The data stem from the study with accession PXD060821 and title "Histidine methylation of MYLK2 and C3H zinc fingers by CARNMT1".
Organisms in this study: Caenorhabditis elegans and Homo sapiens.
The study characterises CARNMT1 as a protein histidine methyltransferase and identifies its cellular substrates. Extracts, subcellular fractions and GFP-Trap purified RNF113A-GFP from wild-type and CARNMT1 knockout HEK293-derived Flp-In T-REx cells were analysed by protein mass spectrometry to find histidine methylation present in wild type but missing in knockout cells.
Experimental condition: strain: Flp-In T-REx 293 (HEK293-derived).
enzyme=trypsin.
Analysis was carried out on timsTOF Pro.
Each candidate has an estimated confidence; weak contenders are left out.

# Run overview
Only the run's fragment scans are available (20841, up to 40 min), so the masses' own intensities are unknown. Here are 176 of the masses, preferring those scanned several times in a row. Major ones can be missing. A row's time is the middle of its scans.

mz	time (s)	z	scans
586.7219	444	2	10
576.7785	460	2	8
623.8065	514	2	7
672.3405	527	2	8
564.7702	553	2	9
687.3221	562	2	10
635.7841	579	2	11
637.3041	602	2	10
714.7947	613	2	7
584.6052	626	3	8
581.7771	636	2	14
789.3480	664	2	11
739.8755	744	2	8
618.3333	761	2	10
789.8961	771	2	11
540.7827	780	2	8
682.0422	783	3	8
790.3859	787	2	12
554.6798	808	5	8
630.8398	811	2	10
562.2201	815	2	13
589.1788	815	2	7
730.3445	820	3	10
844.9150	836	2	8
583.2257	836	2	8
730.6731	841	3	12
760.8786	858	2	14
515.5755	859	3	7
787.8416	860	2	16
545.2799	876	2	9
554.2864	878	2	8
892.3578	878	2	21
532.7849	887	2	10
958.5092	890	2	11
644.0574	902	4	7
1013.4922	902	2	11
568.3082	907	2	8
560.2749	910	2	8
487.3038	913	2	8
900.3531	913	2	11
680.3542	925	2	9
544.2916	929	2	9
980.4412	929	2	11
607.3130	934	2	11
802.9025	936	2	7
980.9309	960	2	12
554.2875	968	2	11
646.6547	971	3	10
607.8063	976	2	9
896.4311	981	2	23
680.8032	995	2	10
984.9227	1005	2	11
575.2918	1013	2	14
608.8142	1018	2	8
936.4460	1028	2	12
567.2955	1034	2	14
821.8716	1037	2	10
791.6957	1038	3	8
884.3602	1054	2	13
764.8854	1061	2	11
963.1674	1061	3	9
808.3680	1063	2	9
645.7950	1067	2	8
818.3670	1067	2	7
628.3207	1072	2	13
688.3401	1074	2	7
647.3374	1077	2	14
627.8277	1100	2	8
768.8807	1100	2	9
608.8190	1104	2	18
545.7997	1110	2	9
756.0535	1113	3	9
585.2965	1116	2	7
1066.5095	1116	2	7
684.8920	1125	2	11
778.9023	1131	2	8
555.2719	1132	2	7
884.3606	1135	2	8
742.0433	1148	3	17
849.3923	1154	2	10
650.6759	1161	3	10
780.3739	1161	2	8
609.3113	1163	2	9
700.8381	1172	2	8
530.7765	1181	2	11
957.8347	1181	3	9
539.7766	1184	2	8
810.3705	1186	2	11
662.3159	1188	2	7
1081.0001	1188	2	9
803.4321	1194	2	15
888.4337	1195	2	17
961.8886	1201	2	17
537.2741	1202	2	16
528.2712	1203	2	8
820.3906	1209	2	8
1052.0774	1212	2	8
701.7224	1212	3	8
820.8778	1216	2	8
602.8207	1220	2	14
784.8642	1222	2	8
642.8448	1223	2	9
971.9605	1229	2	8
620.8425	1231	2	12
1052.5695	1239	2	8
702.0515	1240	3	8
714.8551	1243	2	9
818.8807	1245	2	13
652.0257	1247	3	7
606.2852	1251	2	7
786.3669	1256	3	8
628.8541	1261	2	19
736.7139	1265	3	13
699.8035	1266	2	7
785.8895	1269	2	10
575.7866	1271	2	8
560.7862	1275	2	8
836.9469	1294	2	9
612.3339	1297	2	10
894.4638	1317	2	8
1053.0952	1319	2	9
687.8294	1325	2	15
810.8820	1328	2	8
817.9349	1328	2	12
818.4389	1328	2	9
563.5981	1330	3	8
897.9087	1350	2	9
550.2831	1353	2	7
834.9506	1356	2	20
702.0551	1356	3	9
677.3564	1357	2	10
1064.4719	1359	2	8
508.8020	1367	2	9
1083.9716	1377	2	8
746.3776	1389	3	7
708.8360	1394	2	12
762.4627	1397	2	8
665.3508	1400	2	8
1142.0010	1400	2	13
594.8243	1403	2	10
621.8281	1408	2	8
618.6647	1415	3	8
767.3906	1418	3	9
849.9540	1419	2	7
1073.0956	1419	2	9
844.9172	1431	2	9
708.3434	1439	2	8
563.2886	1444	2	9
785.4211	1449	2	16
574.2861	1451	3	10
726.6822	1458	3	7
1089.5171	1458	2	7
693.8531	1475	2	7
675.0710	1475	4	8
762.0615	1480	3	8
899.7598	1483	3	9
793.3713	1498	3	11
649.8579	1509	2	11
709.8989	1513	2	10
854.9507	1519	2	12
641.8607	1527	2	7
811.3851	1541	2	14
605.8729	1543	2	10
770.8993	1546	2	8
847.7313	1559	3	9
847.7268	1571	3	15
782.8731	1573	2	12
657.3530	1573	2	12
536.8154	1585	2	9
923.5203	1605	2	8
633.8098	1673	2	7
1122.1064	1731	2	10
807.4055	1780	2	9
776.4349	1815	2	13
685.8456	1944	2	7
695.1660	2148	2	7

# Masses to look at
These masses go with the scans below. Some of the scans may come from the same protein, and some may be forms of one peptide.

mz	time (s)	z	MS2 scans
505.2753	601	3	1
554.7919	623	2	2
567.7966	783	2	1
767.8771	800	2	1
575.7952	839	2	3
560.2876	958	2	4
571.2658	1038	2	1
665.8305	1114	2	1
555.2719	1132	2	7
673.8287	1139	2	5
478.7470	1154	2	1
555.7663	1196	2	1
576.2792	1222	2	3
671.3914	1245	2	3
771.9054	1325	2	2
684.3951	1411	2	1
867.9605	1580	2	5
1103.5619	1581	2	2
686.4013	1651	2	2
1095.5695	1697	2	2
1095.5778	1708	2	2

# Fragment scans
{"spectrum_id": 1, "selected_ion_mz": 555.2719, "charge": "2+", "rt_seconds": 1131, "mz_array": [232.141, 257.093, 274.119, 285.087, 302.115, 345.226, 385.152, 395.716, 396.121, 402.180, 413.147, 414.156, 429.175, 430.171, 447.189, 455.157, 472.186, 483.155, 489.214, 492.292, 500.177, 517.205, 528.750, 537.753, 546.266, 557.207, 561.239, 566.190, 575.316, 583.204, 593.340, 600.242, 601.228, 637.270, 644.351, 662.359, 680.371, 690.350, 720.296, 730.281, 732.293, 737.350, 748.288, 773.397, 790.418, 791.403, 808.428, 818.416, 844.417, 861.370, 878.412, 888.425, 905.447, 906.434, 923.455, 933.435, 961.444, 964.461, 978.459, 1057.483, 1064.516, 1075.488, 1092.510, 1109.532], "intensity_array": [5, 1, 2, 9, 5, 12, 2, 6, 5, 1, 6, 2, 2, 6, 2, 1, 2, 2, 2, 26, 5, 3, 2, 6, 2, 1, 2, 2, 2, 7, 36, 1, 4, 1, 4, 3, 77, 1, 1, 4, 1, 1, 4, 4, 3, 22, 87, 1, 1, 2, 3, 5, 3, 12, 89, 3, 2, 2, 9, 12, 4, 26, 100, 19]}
Explained peaks:
* 232.14 = y2
* 274.12 = a2
* 302.12 = b2
* 345.23 = y3
* 395.72 = y7-18^2
* 402.18 = a3
* 413.15 = b3-17
* 430.17 = b3
* 492.29 = y4
* 500.18 = b4-17
* 517.21 = b4
* 546.27 = precursor-18^2
* 593.34 = y5
* 600.24 = b5-18
* 601.23 = b5-17
* 662.36 = y6-18
* 680.37 = y6
* 748.29 = b6-17
* 790.42 = y7-18
* 791.40 = y7-17
* 808.43 = y7
* 861.37 = b7-17
* 878.41 = b7
* 905.45 = y8-18
* 906.43 = y8-17
* 923.46 = y8
* 1109.53 = precursor
Call: WDQSTFIGR
Confidence: 65%
Could also be: WDQSTFLGR 30%
From: Sideroflexin-1 (SFXN1, Q9H9B4, Homo sapiens) (or a close relative)

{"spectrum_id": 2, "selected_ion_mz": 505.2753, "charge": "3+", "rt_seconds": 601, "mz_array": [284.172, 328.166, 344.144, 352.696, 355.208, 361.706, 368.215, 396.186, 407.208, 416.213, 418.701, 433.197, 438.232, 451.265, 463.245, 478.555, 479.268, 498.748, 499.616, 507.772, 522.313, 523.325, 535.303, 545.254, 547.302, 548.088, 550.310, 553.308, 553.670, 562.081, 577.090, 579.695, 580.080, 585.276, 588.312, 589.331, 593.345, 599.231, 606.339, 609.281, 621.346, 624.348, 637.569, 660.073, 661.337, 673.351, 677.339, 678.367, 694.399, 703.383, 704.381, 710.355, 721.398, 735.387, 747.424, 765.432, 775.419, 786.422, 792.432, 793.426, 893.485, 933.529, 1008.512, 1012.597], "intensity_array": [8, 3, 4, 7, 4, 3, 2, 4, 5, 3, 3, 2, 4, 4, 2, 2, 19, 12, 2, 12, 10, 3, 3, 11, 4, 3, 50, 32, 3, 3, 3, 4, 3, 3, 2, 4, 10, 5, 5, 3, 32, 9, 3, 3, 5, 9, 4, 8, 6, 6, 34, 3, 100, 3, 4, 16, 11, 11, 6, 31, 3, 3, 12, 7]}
Explained peaks:
* 284.17 = y2
* 352.70 = b8-18^2
* 355.21 = y3
* 361.71 = b8^2
* 438.23 = y9-18^2
* 479.27 = b5
* 522.31 = a6
* 535.30 = y5-18
* 550.31 = b6
* 553.31 = y5
* 606.34 = y6-18
* 621.35 = b7
* 624.35 = y6
* 703.38 = y7-18
* 704.38 = b8-18
* 721.40 = y7
* 765.43 = a9
* 775.42 = b9-18
* 792.43 = y8
* 793.43 = b9
* 893.49 = y9
Call: (+26)-RGAPAAATAPAPTAHK
Confidence: 80%
From: Histone H1.10 (H1-10, Q92522, Homo sapiens), if the peptide is right

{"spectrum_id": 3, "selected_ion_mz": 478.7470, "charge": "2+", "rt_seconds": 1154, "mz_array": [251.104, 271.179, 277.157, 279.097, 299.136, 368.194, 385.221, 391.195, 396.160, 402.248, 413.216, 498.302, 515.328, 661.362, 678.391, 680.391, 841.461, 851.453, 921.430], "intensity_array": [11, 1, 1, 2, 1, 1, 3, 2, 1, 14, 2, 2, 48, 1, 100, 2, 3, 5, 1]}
Explained peaks:
* 251.10 = a2
* 271.18 = y2-17
* 279.10 = b2
* 385.22 = y3-17
* 391.20 = internal YIN
* 402.25 = y3
* 498.30 = y4-17
* 515.33 = y4
* 661.36 = y5-17
* 678.39 = y5
* 841.46 = y6
Call: DYYINIR
Confidence: 99%
From: ATP-dependent RNA helicase DHX15 (DHX15, O43143, Homo sapiens) (or a close relative)

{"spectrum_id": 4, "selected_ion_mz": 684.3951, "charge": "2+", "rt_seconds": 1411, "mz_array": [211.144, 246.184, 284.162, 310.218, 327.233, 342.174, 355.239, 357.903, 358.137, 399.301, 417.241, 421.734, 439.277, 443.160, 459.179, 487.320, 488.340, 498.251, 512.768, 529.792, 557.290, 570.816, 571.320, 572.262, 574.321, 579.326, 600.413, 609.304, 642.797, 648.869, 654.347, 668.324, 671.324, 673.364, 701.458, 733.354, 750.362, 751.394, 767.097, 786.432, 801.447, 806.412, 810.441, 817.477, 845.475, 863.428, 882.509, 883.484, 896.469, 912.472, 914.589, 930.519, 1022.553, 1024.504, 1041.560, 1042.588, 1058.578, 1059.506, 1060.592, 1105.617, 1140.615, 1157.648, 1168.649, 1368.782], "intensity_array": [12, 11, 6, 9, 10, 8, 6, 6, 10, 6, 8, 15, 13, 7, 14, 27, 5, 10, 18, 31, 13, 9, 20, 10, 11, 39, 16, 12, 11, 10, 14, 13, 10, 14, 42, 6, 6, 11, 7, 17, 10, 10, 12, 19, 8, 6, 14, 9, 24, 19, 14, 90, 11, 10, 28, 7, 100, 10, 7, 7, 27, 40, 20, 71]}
Explained peaks:
* 211.14 = b2
* 246.18 = y2
* 310.22 = b3
* 342.17 = internal VQN
* 358.14 = internal QND
* 459.18 = internal QNDT
* 487.32 = y4
* 529.79 = y9^2
* 570.82 = y10-17^2
* 579.33 = y10^2
* 600.41 = y5
* 701.46 = y6
* 930.52 = y8
* 1041.56 = y9-17
* 1058.58 = y9
* 1140.62 = y10-17
* 1157.65 = y10
Call: (+26)-ALVQNDTLLQVK
Confidence: 75%
From: Histone H1.10 (H1-10, Q92522, Homo sapiens), if the peptide is right

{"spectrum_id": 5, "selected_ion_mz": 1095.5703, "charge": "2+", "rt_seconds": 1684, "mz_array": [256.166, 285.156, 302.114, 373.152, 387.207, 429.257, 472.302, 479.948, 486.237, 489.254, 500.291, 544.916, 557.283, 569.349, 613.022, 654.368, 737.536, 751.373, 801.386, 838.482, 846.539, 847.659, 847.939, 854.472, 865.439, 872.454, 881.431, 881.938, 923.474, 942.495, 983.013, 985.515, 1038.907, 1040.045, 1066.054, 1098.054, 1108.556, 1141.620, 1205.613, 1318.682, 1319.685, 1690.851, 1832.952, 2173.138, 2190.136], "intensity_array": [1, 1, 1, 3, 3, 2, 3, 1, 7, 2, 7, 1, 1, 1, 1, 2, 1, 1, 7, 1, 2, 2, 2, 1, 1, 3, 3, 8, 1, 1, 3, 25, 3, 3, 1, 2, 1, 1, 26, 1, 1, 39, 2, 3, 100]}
Explained peaks:
* 373.15 = internal APGM(ox)
* 387.21 = internal LMAA
* 429.26 = b4
* 486.24 = internal PGM(ox)AI
* 500.29 = b5
* 654.37 = b7
* 751.37 = y6
* 801.39 = b8
* 872.45 = b9
* 985.52 = b10
* 1108.56 = y9
* 1141.62 = y10-64
* 1205.61 = y10
* 1318.68 = y11
* 1319.69 = y11 isotope
* 1690.85 = y15
* 1832.95 = y17
* 2190.14 = precursor
Call: ILMAAPGM(ox)AIPPFIM(ox)NTLEK
Confidence: 90%
From: Sideroflexin-1 (SFXN1, Q9H9B4, Homo sapiens)

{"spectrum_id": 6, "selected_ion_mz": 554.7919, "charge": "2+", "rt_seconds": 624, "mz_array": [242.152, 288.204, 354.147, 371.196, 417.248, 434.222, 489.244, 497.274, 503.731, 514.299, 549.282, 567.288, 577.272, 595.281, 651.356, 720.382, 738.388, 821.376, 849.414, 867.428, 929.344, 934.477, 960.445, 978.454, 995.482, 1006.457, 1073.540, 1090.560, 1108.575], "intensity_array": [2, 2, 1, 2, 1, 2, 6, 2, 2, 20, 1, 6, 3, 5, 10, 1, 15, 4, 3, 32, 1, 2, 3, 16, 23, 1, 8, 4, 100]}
Explained peaks:
* 242.15 = b2
* 288.20 = y2
* 371.20 = b3
* 417.25 = y3
* 434.22 = y7^2
* 489.24 = y8-18^2
* 497.27 = y4-17
* 514.30 = y4
* 567.29 = a5
* 577.27 = b5-18
* 595.28 = b5
* 651.36 = y5
* 720.38 = y6-18
* 738.39 = y6
* 821.38 = b7
* 849.41 = y7-18
* 867.43 = y7
* 934.48 = b8
* 978.45 = y8-17
* 995.48 = y8
* 1108.58 = precursor
Call: IQESHPELR
Confidence: 99%
From: Sideroflexin-1 (SFXN1, Q9H9B4, Homo sapiens)

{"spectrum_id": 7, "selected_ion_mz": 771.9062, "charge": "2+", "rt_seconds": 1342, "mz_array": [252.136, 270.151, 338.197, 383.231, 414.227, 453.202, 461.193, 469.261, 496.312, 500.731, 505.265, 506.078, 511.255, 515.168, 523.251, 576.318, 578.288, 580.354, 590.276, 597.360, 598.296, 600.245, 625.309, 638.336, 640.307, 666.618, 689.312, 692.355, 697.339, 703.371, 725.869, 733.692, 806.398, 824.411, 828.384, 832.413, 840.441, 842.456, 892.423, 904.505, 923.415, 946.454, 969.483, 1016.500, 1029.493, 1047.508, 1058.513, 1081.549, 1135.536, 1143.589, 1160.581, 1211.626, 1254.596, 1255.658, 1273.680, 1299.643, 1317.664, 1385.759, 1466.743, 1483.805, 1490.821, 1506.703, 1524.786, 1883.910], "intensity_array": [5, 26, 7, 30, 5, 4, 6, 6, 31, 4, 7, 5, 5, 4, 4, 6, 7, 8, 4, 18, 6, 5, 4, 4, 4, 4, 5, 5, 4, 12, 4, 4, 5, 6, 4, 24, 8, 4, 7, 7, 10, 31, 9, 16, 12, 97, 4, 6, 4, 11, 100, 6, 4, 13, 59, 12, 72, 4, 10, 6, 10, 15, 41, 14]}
Explained peaks:
* 252.14 = b2-18
* 383.23 = b3
* 496.31 = b4
* 597.36 = b5
* 703.37 = y6
* 832.41 = y7
* 840.44 = b7
* 946.45 = y8
* 1029.49 = y9-18
* 1047.51 = y9
* 1160.58 = y10
* 1255.66 = y11-18
* 1273.68 = y11
Call: (ac)-NILLTNEQLESAR
Confidence: 85%
From: Sideroflexin-1 (SFXN1, Q9H9B4, Homo sapiens)

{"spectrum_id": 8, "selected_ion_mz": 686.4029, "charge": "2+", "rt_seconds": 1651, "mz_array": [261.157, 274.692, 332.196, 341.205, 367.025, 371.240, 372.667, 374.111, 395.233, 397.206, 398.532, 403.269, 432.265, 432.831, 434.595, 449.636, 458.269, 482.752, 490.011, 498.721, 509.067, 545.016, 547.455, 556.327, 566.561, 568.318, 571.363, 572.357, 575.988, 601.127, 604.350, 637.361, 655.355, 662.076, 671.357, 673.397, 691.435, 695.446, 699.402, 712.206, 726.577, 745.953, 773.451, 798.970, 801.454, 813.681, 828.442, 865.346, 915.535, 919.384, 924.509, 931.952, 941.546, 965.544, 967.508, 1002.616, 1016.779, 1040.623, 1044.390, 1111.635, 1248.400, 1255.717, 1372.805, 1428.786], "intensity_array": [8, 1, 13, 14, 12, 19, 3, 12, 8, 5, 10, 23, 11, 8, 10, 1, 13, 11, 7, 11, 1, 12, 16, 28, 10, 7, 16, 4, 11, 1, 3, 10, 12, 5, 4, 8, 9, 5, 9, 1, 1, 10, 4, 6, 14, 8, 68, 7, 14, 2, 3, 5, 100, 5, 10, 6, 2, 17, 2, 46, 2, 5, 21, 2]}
Explained peaks:
* 261.16 = b2
* 332.20 = b3
* 341.21 = y6-18^2
* 371.24 = y3
* 458.27 = y4
* 556.33 = y10^2
* 571.36 = y5
* 673.40 = b6
* 699.40 = y6
* 773.45 = a7
* 801.45 = b7
* 828.44 = y7
* 924.51 = y8-17
* 941.55 = y8
* 1040.62 = y9
* 1111.64 = y10
Call: LFAVLEQLSPVR
Confidence: 99%
From: WD repeat-containing protein WRAP73 (WRAP73, Q9P2S5, Homo sapiens)

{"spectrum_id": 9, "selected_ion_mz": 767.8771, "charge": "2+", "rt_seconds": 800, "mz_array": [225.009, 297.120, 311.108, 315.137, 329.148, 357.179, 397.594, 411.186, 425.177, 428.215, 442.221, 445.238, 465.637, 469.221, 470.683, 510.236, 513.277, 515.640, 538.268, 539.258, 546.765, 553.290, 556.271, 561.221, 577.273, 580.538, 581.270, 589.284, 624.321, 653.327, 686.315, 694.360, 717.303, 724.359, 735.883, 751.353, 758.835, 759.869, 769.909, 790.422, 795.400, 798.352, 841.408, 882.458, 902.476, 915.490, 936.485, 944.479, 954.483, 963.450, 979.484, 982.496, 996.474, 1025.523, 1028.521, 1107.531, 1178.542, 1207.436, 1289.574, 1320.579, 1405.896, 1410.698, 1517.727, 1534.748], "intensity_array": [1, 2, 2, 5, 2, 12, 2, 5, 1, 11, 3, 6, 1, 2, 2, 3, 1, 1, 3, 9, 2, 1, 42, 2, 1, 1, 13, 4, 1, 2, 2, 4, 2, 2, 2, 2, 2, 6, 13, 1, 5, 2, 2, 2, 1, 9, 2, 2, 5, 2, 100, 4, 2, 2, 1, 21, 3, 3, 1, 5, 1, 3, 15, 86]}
Explained peaks:
* 357.18 = b3
* 411.19 = b4-17
* 428.22 = b4
* 510.24 = y4
* 538.27 = b5-18
* 556.27 = b5
* 581.27 = y5
* 653.33 = b6
* 694.36 = y6
* 735.88 = precursor-64^2
* 795.40 = y7
* 841.41 = b8
* 915.49 = y9-64
* 936.49 = b9-18
* 954.48 = b9
* 979.48 = y9
* 1025.52 = b10
* 1107.53 = y10
* 1534.75 = precursor
Call: LNEAQPSTIATSM(ox)R
Confidence: 99%
From: Eukaryotic translation initiation factor 6 (EIF6, P56537, Homo sapiens)

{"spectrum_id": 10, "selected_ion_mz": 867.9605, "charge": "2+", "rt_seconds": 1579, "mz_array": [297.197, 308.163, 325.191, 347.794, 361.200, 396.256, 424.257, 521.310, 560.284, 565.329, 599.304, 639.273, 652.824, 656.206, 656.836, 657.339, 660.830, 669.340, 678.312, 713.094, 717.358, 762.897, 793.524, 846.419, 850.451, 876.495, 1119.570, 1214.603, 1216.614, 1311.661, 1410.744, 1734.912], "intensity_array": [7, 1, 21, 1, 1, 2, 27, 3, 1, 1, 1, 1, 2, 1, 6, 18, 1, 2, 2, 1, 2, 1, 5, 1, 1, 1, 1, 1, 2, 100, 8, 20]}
Explained peaks:
* 297.20 = a3
* 308.16 = b3-17
* 325.19 = b3
* 361.20 = y2
* 424.26 = b4
* 521.31 = b5
* 599.30 = y10-17^2
* 717.36 = y5
* 846.42 = y6
* 1214.60 = y10
* 1311.66 = y11
* 1410.74 = y12
Call: (+26)-QGIVPPGLTENELWR
Confidence: 40%
From: Sideroflexin-1 (SFXN1, Q9H9B4, Homo sapiens), if the peptide is right

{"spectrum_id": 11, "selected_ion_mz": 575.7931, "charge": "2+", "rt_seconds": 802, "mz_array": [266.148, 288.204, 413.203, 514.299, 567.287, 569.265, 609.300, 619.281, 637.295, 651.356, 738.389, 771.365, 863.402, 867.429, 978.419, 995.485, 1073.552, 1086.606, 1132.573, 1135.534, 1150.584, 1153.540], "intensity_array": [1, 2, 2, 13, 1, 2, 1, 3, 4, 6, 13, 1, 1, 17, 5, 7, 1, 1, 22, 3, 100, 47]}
Compared with scan 6, the neutral mass is about 42.00 Da heavier. Shared peaks include scan 6's y2, y4, y5, y6, y7 and y8. Moved by the same mass: scan 6's b3 to 413.20, b5 to 637.30.
Explained peaks:
* 266.15 = b2-18
* 288.20 = y2
* 413.20 = b3
* 514.30 = y4
* 567.29 = precursor-17^2
* 609.30 = a5
* 619.28 = b5-18
* 637.30 = b5
* 651.36 = y5
* 738.39 = y6
* 867.43 = y7
* 995.49 = y8
* 1150.58 = precursor
Call: (ac)-IQESHPELR
Confidence: 90%
From: Sideroflexin-1 (SFXN1, Q9H9B4, Homo sapiens)

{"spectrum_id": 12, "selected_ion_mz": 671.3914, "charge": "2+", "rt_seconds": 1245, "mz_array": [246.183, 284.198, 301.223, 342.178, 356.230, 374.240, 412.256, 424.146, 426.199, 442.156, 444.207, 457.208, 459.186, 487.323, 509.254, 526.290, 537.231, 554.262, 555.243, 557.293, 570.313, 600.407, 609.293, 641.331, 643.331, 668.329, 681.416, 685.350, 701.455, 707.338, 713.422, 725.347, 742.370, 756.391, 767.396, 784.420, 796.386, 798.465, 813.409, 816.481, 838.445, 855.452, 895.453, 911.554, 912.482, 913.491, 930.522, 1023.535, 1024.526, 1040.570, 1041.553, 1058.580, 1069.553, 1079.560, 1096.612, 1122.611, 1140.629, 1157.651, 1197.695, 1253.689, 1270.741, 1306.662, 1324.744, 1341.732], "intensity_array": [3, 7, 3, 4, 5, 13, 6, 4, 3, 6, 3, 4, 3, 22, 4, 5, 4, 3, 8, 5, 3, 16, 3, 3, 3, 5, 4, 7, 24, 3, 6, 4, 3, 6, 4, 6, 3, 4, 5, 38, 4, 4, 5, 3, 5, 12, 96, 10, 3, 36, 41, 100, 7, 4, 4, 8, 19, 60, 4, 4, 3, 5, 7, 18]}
Explained peaks:
* 246.18 = y2
* 284.20 = b3
* 342.18 = internal VQN
* 356.23 = y3-18
* 374.24 = y3
* 412.26 = b4
* 444.21 = internal NDTL
* 459.19 = internal QNDT
* 487.32 = y4
* 526.29 = b5
* 600.41 = y5
* 641.33 = b6
* 701.46 = y6
* 725.35 = b7-17
* 742.37 = b7
* 798.47 = y7-18
* 816.48 = y7
* 855.45 = b8
* 913.49 = y8-17
* 930.52 = y8
* 1040.57 = y9-18
* 1041.55 = y9-17
* 1058.58 = y9
* 1079.56 = b10-17
* 1096.61 = b10
* 1140.63 = y10-17
* 1157.65 = y10
* 1253.69 = y11-17
* 1270.74 = y11
Call: ALVQNDTLLQVK
Confidence: 99%
From: Histone H1.10 (H1-10, Q92522, Homo sapiens)

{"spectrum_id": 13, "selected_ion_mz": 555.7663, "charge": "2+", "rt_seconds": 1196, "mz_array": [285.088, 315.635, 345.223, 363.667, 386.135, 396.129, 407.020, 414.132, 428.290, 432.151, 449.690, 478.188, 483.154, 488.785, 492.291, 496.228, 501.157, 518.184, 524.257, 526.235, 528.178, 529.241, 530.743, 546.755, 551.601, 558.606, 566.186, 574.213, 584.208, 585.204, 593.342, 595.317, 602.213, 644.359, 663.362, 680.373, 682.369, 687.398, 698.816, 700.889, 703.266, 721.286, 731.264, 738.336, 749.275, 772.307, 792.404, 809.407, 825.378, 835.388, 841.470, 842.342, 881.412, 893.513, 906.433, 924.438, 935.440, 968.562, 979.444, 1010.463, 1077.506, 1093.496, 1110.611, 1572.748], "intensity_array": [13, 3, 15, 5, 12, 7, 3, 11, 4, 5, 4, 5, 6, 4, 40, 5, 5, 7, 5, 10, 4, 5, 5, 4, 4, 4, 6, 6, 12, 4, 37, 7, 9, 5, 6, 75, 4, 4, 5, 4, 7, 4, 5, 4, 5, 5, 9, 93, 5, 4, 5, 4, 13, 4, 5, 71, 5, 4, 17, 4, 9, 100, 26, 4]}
Explained peaks:
* 345.22 = y3
* 414.13 = b3-17
* 492.29 = y4
* 501.16 = b4-17
* 518.18 = b4
* 546.76 = precursor-18^2
* 593.34 = y5
* 602.21 = b5-17
* 680.37 = y6
* 749.28 = b6-17
* 792.40 = y7-17
* 809.41 = y7
* 906.43 = y8-18
* 924.44 = y8
Call: WDQ(deam)STFIGR
Confidence: 99%
From: Sideroflexin-1 (SFXN1, Q9H9B4, Homo sapiens) (or a close relative)

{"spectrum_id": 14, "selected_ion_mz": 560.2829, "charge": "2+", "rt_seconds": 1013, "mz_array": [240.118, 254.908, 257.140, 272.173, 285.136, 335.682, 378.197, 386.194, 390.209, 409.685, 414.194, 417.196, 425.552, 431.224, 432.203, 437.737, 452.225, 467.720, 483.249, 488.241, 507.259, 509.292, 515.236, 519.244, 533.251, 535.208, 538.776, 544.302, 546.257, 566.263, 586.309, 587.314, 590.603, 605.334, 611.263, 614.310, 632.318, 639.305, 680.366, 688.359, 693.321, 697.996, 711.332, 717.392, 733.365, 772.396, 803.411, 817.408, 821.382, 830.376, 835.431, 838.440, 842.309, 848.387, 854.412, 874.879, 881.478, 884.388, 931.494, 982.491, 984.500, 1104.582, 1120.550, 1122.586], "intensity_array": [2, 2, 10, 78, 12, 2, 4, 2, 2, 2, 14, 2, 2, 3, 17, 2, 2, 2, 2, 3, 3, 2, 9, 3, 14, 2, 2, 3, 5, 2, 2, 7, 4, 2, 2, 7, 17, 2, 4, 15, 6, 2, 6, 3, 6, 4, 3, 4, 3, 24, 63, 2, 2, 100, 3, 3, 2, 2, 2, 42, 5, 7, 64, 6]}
Explained peaks:
* 257.14 = a2
* 272.17 = y2
* 285.14 = b2
* 335.68 = y6-18^2
* 414.19 = b3-18
* 417.20 = internal TVTD
* 432.20 = b3
* 488.24 = y4
* 515.24 = b4-18
* 533.25 = b4
* 587.31 = y5
* 614.31 = b5-18
* 632.32 = b5
* 688.36 = y6
* 733.37 = b6
* 817.41 = y7-18
* 830.38 = b7-18
* 835.43 = y7
* 848.39 = b7
* 982.49 = y8
Call: HFFTVTDPR
Confidence: 99%
From: Sideroflexin-1 (SFXN1, Q9H9B4, Homo sapiens) (or a close relative)

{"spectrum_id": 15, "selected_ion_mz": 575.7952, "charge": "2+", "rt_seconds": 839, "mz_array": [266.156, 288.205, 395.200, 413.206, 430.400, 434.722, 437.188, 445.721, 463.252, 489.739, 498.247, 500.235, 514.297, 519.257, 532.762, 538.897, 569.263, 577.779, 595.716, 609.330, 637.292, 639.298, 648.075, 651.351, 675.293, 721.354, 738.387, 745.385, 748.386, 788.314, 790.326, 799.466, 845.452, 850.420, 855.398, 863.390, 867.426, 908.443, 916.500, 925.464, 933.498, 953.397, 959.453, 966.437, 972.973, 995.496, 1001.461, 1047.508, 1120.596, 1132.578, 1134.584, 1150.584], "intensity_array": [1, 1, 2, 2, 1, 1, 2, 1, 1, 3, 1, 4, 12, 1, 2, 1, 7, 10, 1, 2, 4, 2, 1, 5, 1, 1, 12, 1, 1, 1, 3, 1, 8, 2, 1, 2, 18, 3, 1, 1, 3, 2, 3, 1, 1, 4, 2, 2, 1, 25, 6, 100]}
Same precursor as scan 11. The peaks in common include scan 11's b3, b5, y2, y4, y5, y6, y7 and y8.
Explained peaks:
* 288.21 = y2
* 395.20 = b3-18
* 413.21 = b3
* 489.74 = y8-17^2
* 498.25 = y8^2
* 500.24 = b4
* 514.30 = y4
* 637.29 = b5
* 651.35 = y5
* 721.35 = y6-17
* 738.39 = y6
* 850.42 = y7-17
* 863.39 = b7
* 867.43 = y7
* 959.45 = b8-17
* 995.50 = y8
* 1150.58 = precursor
Call: (ac)-IQESHPELR
Confidence: 90%
From: Sideroflexin-1 (SFXN1, Q9H9B4, Homo sapiens)

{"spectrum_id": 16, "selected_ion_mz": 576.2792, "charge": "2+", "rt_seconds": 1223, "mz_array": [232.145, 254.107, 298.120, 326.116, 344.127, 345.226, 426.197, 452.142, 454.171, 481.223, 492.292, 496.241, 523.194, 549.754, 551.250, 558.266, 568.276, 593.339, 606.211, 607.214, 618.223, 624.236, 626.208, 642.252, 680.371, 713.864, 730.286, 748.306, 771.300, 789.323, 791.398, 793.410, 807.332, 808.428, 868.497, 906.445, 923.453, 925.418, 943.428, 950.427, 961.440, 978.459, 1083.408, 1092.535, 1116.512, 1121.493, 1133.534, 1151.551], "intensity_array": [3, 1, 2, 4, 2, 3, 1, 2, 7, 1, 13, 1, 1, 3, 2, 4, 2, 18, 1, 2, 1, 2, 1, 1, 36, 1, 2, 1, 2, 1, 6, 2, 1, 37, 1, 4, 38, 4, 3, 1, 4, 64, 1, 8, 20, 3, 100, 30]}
Compared with scan 13, this peptide measures about 41.03 Da heavier. Shared peaks include scan 13's y3, y4, y5 and y6.
Explained peaks:
* 232.15 = y2
* 326.12 = b2-18
* 344.13 = b2
* 345.23 = y3
* 454.17 = b3-18
* 492.29 = y4
* 593.34 = y5
* 642.25 = b5-18
* 680.37 = y6
* 789.32 = b6-18
* 791.40 = y7-17
* 807.33 = b6
* 808.43 = y7
* 906.45 = y8-17
* 923.45 = y8
* 1151.55 = precursor
Call: (ac)-WDQSTFIGR
Confidence: 80%
From: Sideroflexin-1 (SFXN1, Q9H9B4, Homo sapiens) (or a close relative), if the peptide is right

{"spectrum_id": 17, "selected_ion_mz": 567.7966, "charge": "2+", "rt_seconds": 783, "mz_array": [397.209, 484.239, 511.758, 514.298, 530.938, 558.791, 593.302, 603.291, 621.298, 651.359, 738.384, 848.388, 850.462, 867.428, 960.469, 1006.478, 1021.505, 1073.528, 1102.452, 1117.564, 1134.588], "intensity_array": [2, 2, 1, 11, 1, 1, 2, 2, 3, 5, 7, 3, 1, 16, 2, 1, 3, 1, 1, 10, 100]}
Relative to scan 6, this peptide measures about 26.01 Da heavier. The peaks in common include scan 6's y4, y5, y6 and y7. Moved by the same mass: that scan's b3 to 397.21, b5 to 621.30, b8 to 960.47.
Explained peaks:
* 397.21 = b3
* 484.24 = b4
* 514.30 = y4
* 558.79 = precursor-18^2
* 593.30 = a5
* 603.29 = b5-18
* 621.30 = b5
* 651.36 = y5
* 738.38 = y6
* 867.43 = y7
* 960.47 = b8
* 1134.59 = precursor
Call: (+26)-IQESHPELR
Confidence: 65%
From: Sideroflexin-1 (SFXN1, Q9H9B4, Homo sapiens), if the peptide is right

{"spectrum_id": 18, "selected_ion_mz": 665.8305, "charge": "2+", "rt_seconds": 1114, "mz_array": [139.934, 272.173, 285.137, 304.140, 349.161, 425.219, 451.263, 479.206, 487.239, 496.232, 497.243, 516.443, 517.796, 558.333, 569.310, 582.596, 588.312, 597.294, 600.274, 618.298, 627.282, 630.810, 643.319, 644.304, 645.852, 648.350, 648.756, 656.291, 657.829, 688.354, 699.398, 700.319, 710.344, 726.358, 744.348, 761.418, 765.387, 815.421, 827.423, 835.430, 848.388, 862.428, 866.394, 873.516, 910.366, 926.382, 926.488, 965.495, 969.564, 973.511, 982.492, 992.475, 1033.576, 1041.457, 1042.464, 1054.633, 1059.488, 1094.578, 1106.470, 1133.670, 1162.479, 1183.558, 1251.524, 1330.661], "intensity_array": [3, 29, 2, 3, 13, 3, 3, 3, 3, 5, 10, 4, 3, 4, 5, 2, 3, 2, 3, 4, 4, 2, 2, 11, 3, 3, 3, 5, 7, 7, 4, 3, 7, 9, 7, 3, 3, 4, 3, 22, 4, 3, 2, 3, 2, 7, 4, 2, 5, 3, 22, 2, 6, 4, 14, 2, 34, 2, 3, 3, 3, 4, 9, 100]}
Compared with scan 14, this peptide measures about 211.10 Da heavier. The peaks in common include scan 14's y2, y6, y7 and y8. Shifted by that mass: that scan's b2 to 496.23 (b4 here), b4 to 744.35 (b6 here), b7 to 1059.49 (b9 here).
Explained peaks:
* 272.17 = y2
* 349.16 = b3
* 479.21 = b4-17
* 496.23 = b4
* 569.31 = y5-18
* 688.35 = y6
* 744.35 = b6
* 835.43 = y7
* 982.49 = y8
* 1042.46 = b9-17
* 1059.49 = b9
* 1330.66 = precursor
Call: (+26)-ANHFFTVTDPR
Confidence: 80%
From: Sideroflexin-1 (SFXN1, Q9H9B4, Homo sapiens), if the peptide is right

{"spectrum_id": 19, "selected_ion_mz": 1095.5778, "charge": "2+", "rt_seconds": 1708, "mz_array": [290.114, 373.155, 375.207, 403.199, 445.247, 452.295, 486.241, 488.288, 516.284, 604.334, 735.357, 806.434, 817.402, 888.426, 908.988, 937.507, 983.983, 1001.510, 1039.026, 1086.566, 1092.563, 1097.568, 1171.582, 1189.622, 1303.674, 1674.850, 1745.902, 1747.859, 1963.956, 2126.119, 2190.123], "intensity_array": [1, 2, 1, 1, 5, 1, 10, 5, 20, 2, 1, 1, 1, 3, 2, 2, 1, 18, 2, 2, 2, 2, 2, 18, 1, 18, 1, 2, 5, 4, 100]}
Explained peaks:
* 290.11 = internal M(ox)AA
* 373.16 = internal APGM(ox)
* 403.20 = internal LM(ox)AA
* 445.25 = b4
* 488.29 = a5
* 516.28 = b5
* 604.33 = y5
* 735.36 = y6
* 817.40 = b8
* 888.43 = b9
* 937.51 = b10-64
* 1001.51 = b10
* 1039.03 = y19^2
* 1086.57 = precursor-18^2
* 1092.56 = y9
* 1189.62 = y10
* 1674.85 = y15
* 1745.90 = y16
* 1963.96 = y18
* 2190.12 = precursor
Call: ILM(ox)AAPGM(ox)AIPPFIMNTLEK
Confidence: 98%
From: Sideroflexin-1 (SFXN1, Q9H9B4, Homo sapiens)

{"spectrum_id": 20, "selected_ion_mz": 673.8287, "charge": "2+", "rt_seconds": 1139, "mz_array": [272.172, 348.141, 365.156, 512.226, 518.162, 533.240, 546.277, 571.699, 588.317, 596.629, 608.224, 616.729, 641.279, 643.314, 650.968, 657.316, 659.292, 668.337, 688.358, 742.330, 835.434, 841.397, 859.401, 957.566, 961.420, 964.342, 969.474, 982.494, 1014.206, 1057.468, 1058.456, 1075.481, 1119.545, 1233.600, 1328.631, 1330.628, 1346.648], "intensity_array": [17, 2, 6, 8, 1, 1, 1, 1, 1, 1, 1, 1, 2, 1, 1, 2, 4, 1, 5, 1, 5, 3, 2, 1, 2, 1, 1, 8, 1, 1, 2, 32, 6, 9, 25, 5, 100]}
Compared with scan 14, this peptide measures about 227.09 Da heavier. Recurring here: scan 14's y2, y6, y7 and y8. Moved by the same mass: that scan's b2 to 512.23 (b4 here), b3 to 659.29 (b5 here), b5 to 859.40 (b7 here), b7 to 1075.48 (b9 here).
Explained peaks:
* 272.17 = y2
* 365.16 = b3
* 512.23 = b4
* 641.28 = b5-18
* 659.29 = b5
* 688.36 = y6
* 742.33 = b6-18
* 835.43 = y7
* 841.40 = b7-18
* 859.40 = b7
* 982.49 = y8
* 1057.47 = b9-18
* 1058.46 = b9-17
* 1075.48 = b9
* 1119.55 = y9
* 1233.60 = y10
* 1346.65 = precursor
Call: (ac)-ANHFFTVTDPR
Confidence: 85%
From: Sideroflexin-1 (SFXN1, Q9H9B4, Homo sapiens)

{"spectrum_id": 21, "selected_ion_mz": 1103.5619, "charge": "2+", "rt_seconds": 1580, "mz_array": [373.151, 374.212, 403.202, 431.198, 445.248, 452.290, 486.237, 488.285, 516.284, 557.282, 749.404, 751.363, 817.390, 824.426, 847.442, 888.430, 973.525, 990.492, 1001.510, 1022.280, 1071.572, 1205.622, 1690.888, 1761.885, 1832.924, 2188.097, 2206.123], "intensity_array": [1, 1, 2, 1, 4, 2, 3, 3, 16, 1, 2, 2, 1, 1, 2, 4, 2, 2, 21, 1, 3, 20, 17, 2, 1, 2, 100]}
Explained peaks:
* 751.36 = y6
* 817.39 = b8
* 888.43 = b9
* 973.53 = a10
* 990.49 = y18^2
* 1001.51 = b10
* 1071.57 = precursor-64^2
* 1205.62 = y10
* 2206.12 = precursor
Call: ILM(diox)AAPGMAIPPFIM(ox)NTLEK
Confidence: 20%
Could also be: ILMAAPGM(diox)AIPPFIM(ox)NTLEK 20%
From: Sideroflexin-1 (SFXN1, Q9H9B4, Homo sapiens), if the peptide is right

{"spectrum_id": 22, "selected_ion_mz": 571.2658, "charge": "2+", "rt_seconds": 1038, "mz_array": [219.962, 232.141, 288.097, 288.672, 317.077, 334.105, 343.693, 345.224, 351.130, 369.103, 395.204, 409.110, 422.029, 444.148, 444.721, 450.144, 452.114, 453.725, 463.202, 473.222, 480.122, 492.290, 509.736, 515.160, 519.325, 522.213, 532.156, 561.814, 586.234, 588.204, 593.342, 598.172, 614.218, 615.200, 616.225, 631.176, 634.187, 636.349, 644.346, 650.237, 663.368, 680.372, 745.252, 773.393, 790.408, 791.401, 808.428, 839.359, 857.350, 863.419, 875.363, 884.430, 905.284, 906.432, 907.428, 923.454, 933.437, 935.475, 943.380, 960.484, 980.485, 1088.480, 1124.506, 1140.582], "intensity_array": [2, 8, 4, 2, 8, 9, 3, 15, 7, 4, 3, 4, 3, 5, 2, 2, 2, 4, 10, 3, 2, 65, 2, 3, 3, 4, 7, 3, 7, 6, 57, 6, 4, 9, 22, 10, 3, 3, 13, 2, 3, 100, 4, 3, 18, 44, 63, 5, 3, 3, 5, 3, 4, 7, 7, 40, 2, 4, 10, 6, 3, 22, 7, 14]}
Compared with scan 13, this peptide measures about 31.00 Da heavier. Shared peaks include that scan's y3, y4, y5 and y6.
Explained peaks:
* 232.14 = y2
* 334.11 = b2
* 345.22 = y3
* 444.15 = b3-18
* 453.73 = y8-17^2
* 492.29 = y4
* 593.34 = y5
* 650.24 = b5
* 680.37 = y6
* 790.41 = y7-18
* 791.40 = y7-17
* 808.43 = y7
* 906.43 = y8-17
* 907.43 = y8-17 isotope
* 923.45 = y8
Call: W(diox)DQSTFIGR
Confidence: 90%
From: Sideroflexin-1 (SFXN1, Q9H9B4, Homo sapiens) (or a close relative)

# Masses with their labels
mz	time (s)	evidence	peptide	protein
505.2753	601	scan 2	(+26)-RGAPAAATAPAPTAHK (uncertain)	H1-10, if the peptide is right
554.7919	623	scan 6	IQESHPELR	SFXN1
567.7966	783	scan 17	(+26)-IQESHPELR (uncertain)	SFXN1, if the peptide is right
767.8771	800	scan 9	LNEAQPSTIATSM(ox)R	EIF6
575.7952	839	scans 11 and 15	(ac)-IQESHPELR	SFXN1
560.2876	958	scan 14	HFFTVTDPR	SFXN1 (or a close relative)
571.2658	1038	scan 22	W(diox)DQSTFIGR	SFXN1 (or a close relative)
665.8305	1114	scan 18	(+26)-ANHFFTVTDPR (uncertain)	SFXN1, if the peptide is right
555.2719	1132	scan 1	WDQSTFIGR (I or L uncertain)	SFXN1 (or a close relative)
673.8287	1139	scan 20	(ac)-ANHFFTVTDPR	SFXN1
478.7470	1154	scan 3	DYYINIR	DHX15 (or a close relative)
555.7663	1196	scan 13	WDQ(deam)STFIGR	SFXN1 (or a close relative)
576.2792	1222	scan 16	(ac)-WDQSTFIGR (uncertain)	SFXN1 (or a close relative), if the peptide is right
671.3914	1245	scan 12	ALVQNDTLLQVK	H1-10
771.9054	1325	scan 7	(ac)-NILLTNEQLESAR	SFXN1
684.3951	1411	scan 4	(+26)-ALVQNDTLLQVK (uncertain)	H1-10, if the peptide is right
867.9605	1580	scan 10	(+26)-QGIVPPGLTENELWR (only a guess)	SFXN1, if the peptide is right
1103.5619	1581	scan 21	ILM(diox)AAPGMAIPPFIM(ox)NTLEK (only a guess)	SFXN1, if the peptide is right
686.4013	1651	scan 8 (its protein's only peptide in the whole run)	LFAVLEQLSPVR	WRAP73 (rests on one peptide)
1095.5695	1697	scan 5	ILMAAPGM(ox)AIPPFIM(ox)NTLEK	SFXN1
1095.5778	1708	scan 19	ILM(ox)AAPGM(ox)AIPPFIMNTLEK	SFXN1

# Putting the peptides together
- Scans 1, 5, 6, 7, 11, 13, 14, 15, 19, 20 and 22: 6 peptides of Sideroflexin-1 (SFXN1, Q9H9B4, Homo sapiens). These scans cover residues 16-48, 234-253 and 306-314 of its 322 residues. 2 of the peptides could also come from a close relative. Scans 10, 16, 17, 18 and 21 may belong here too.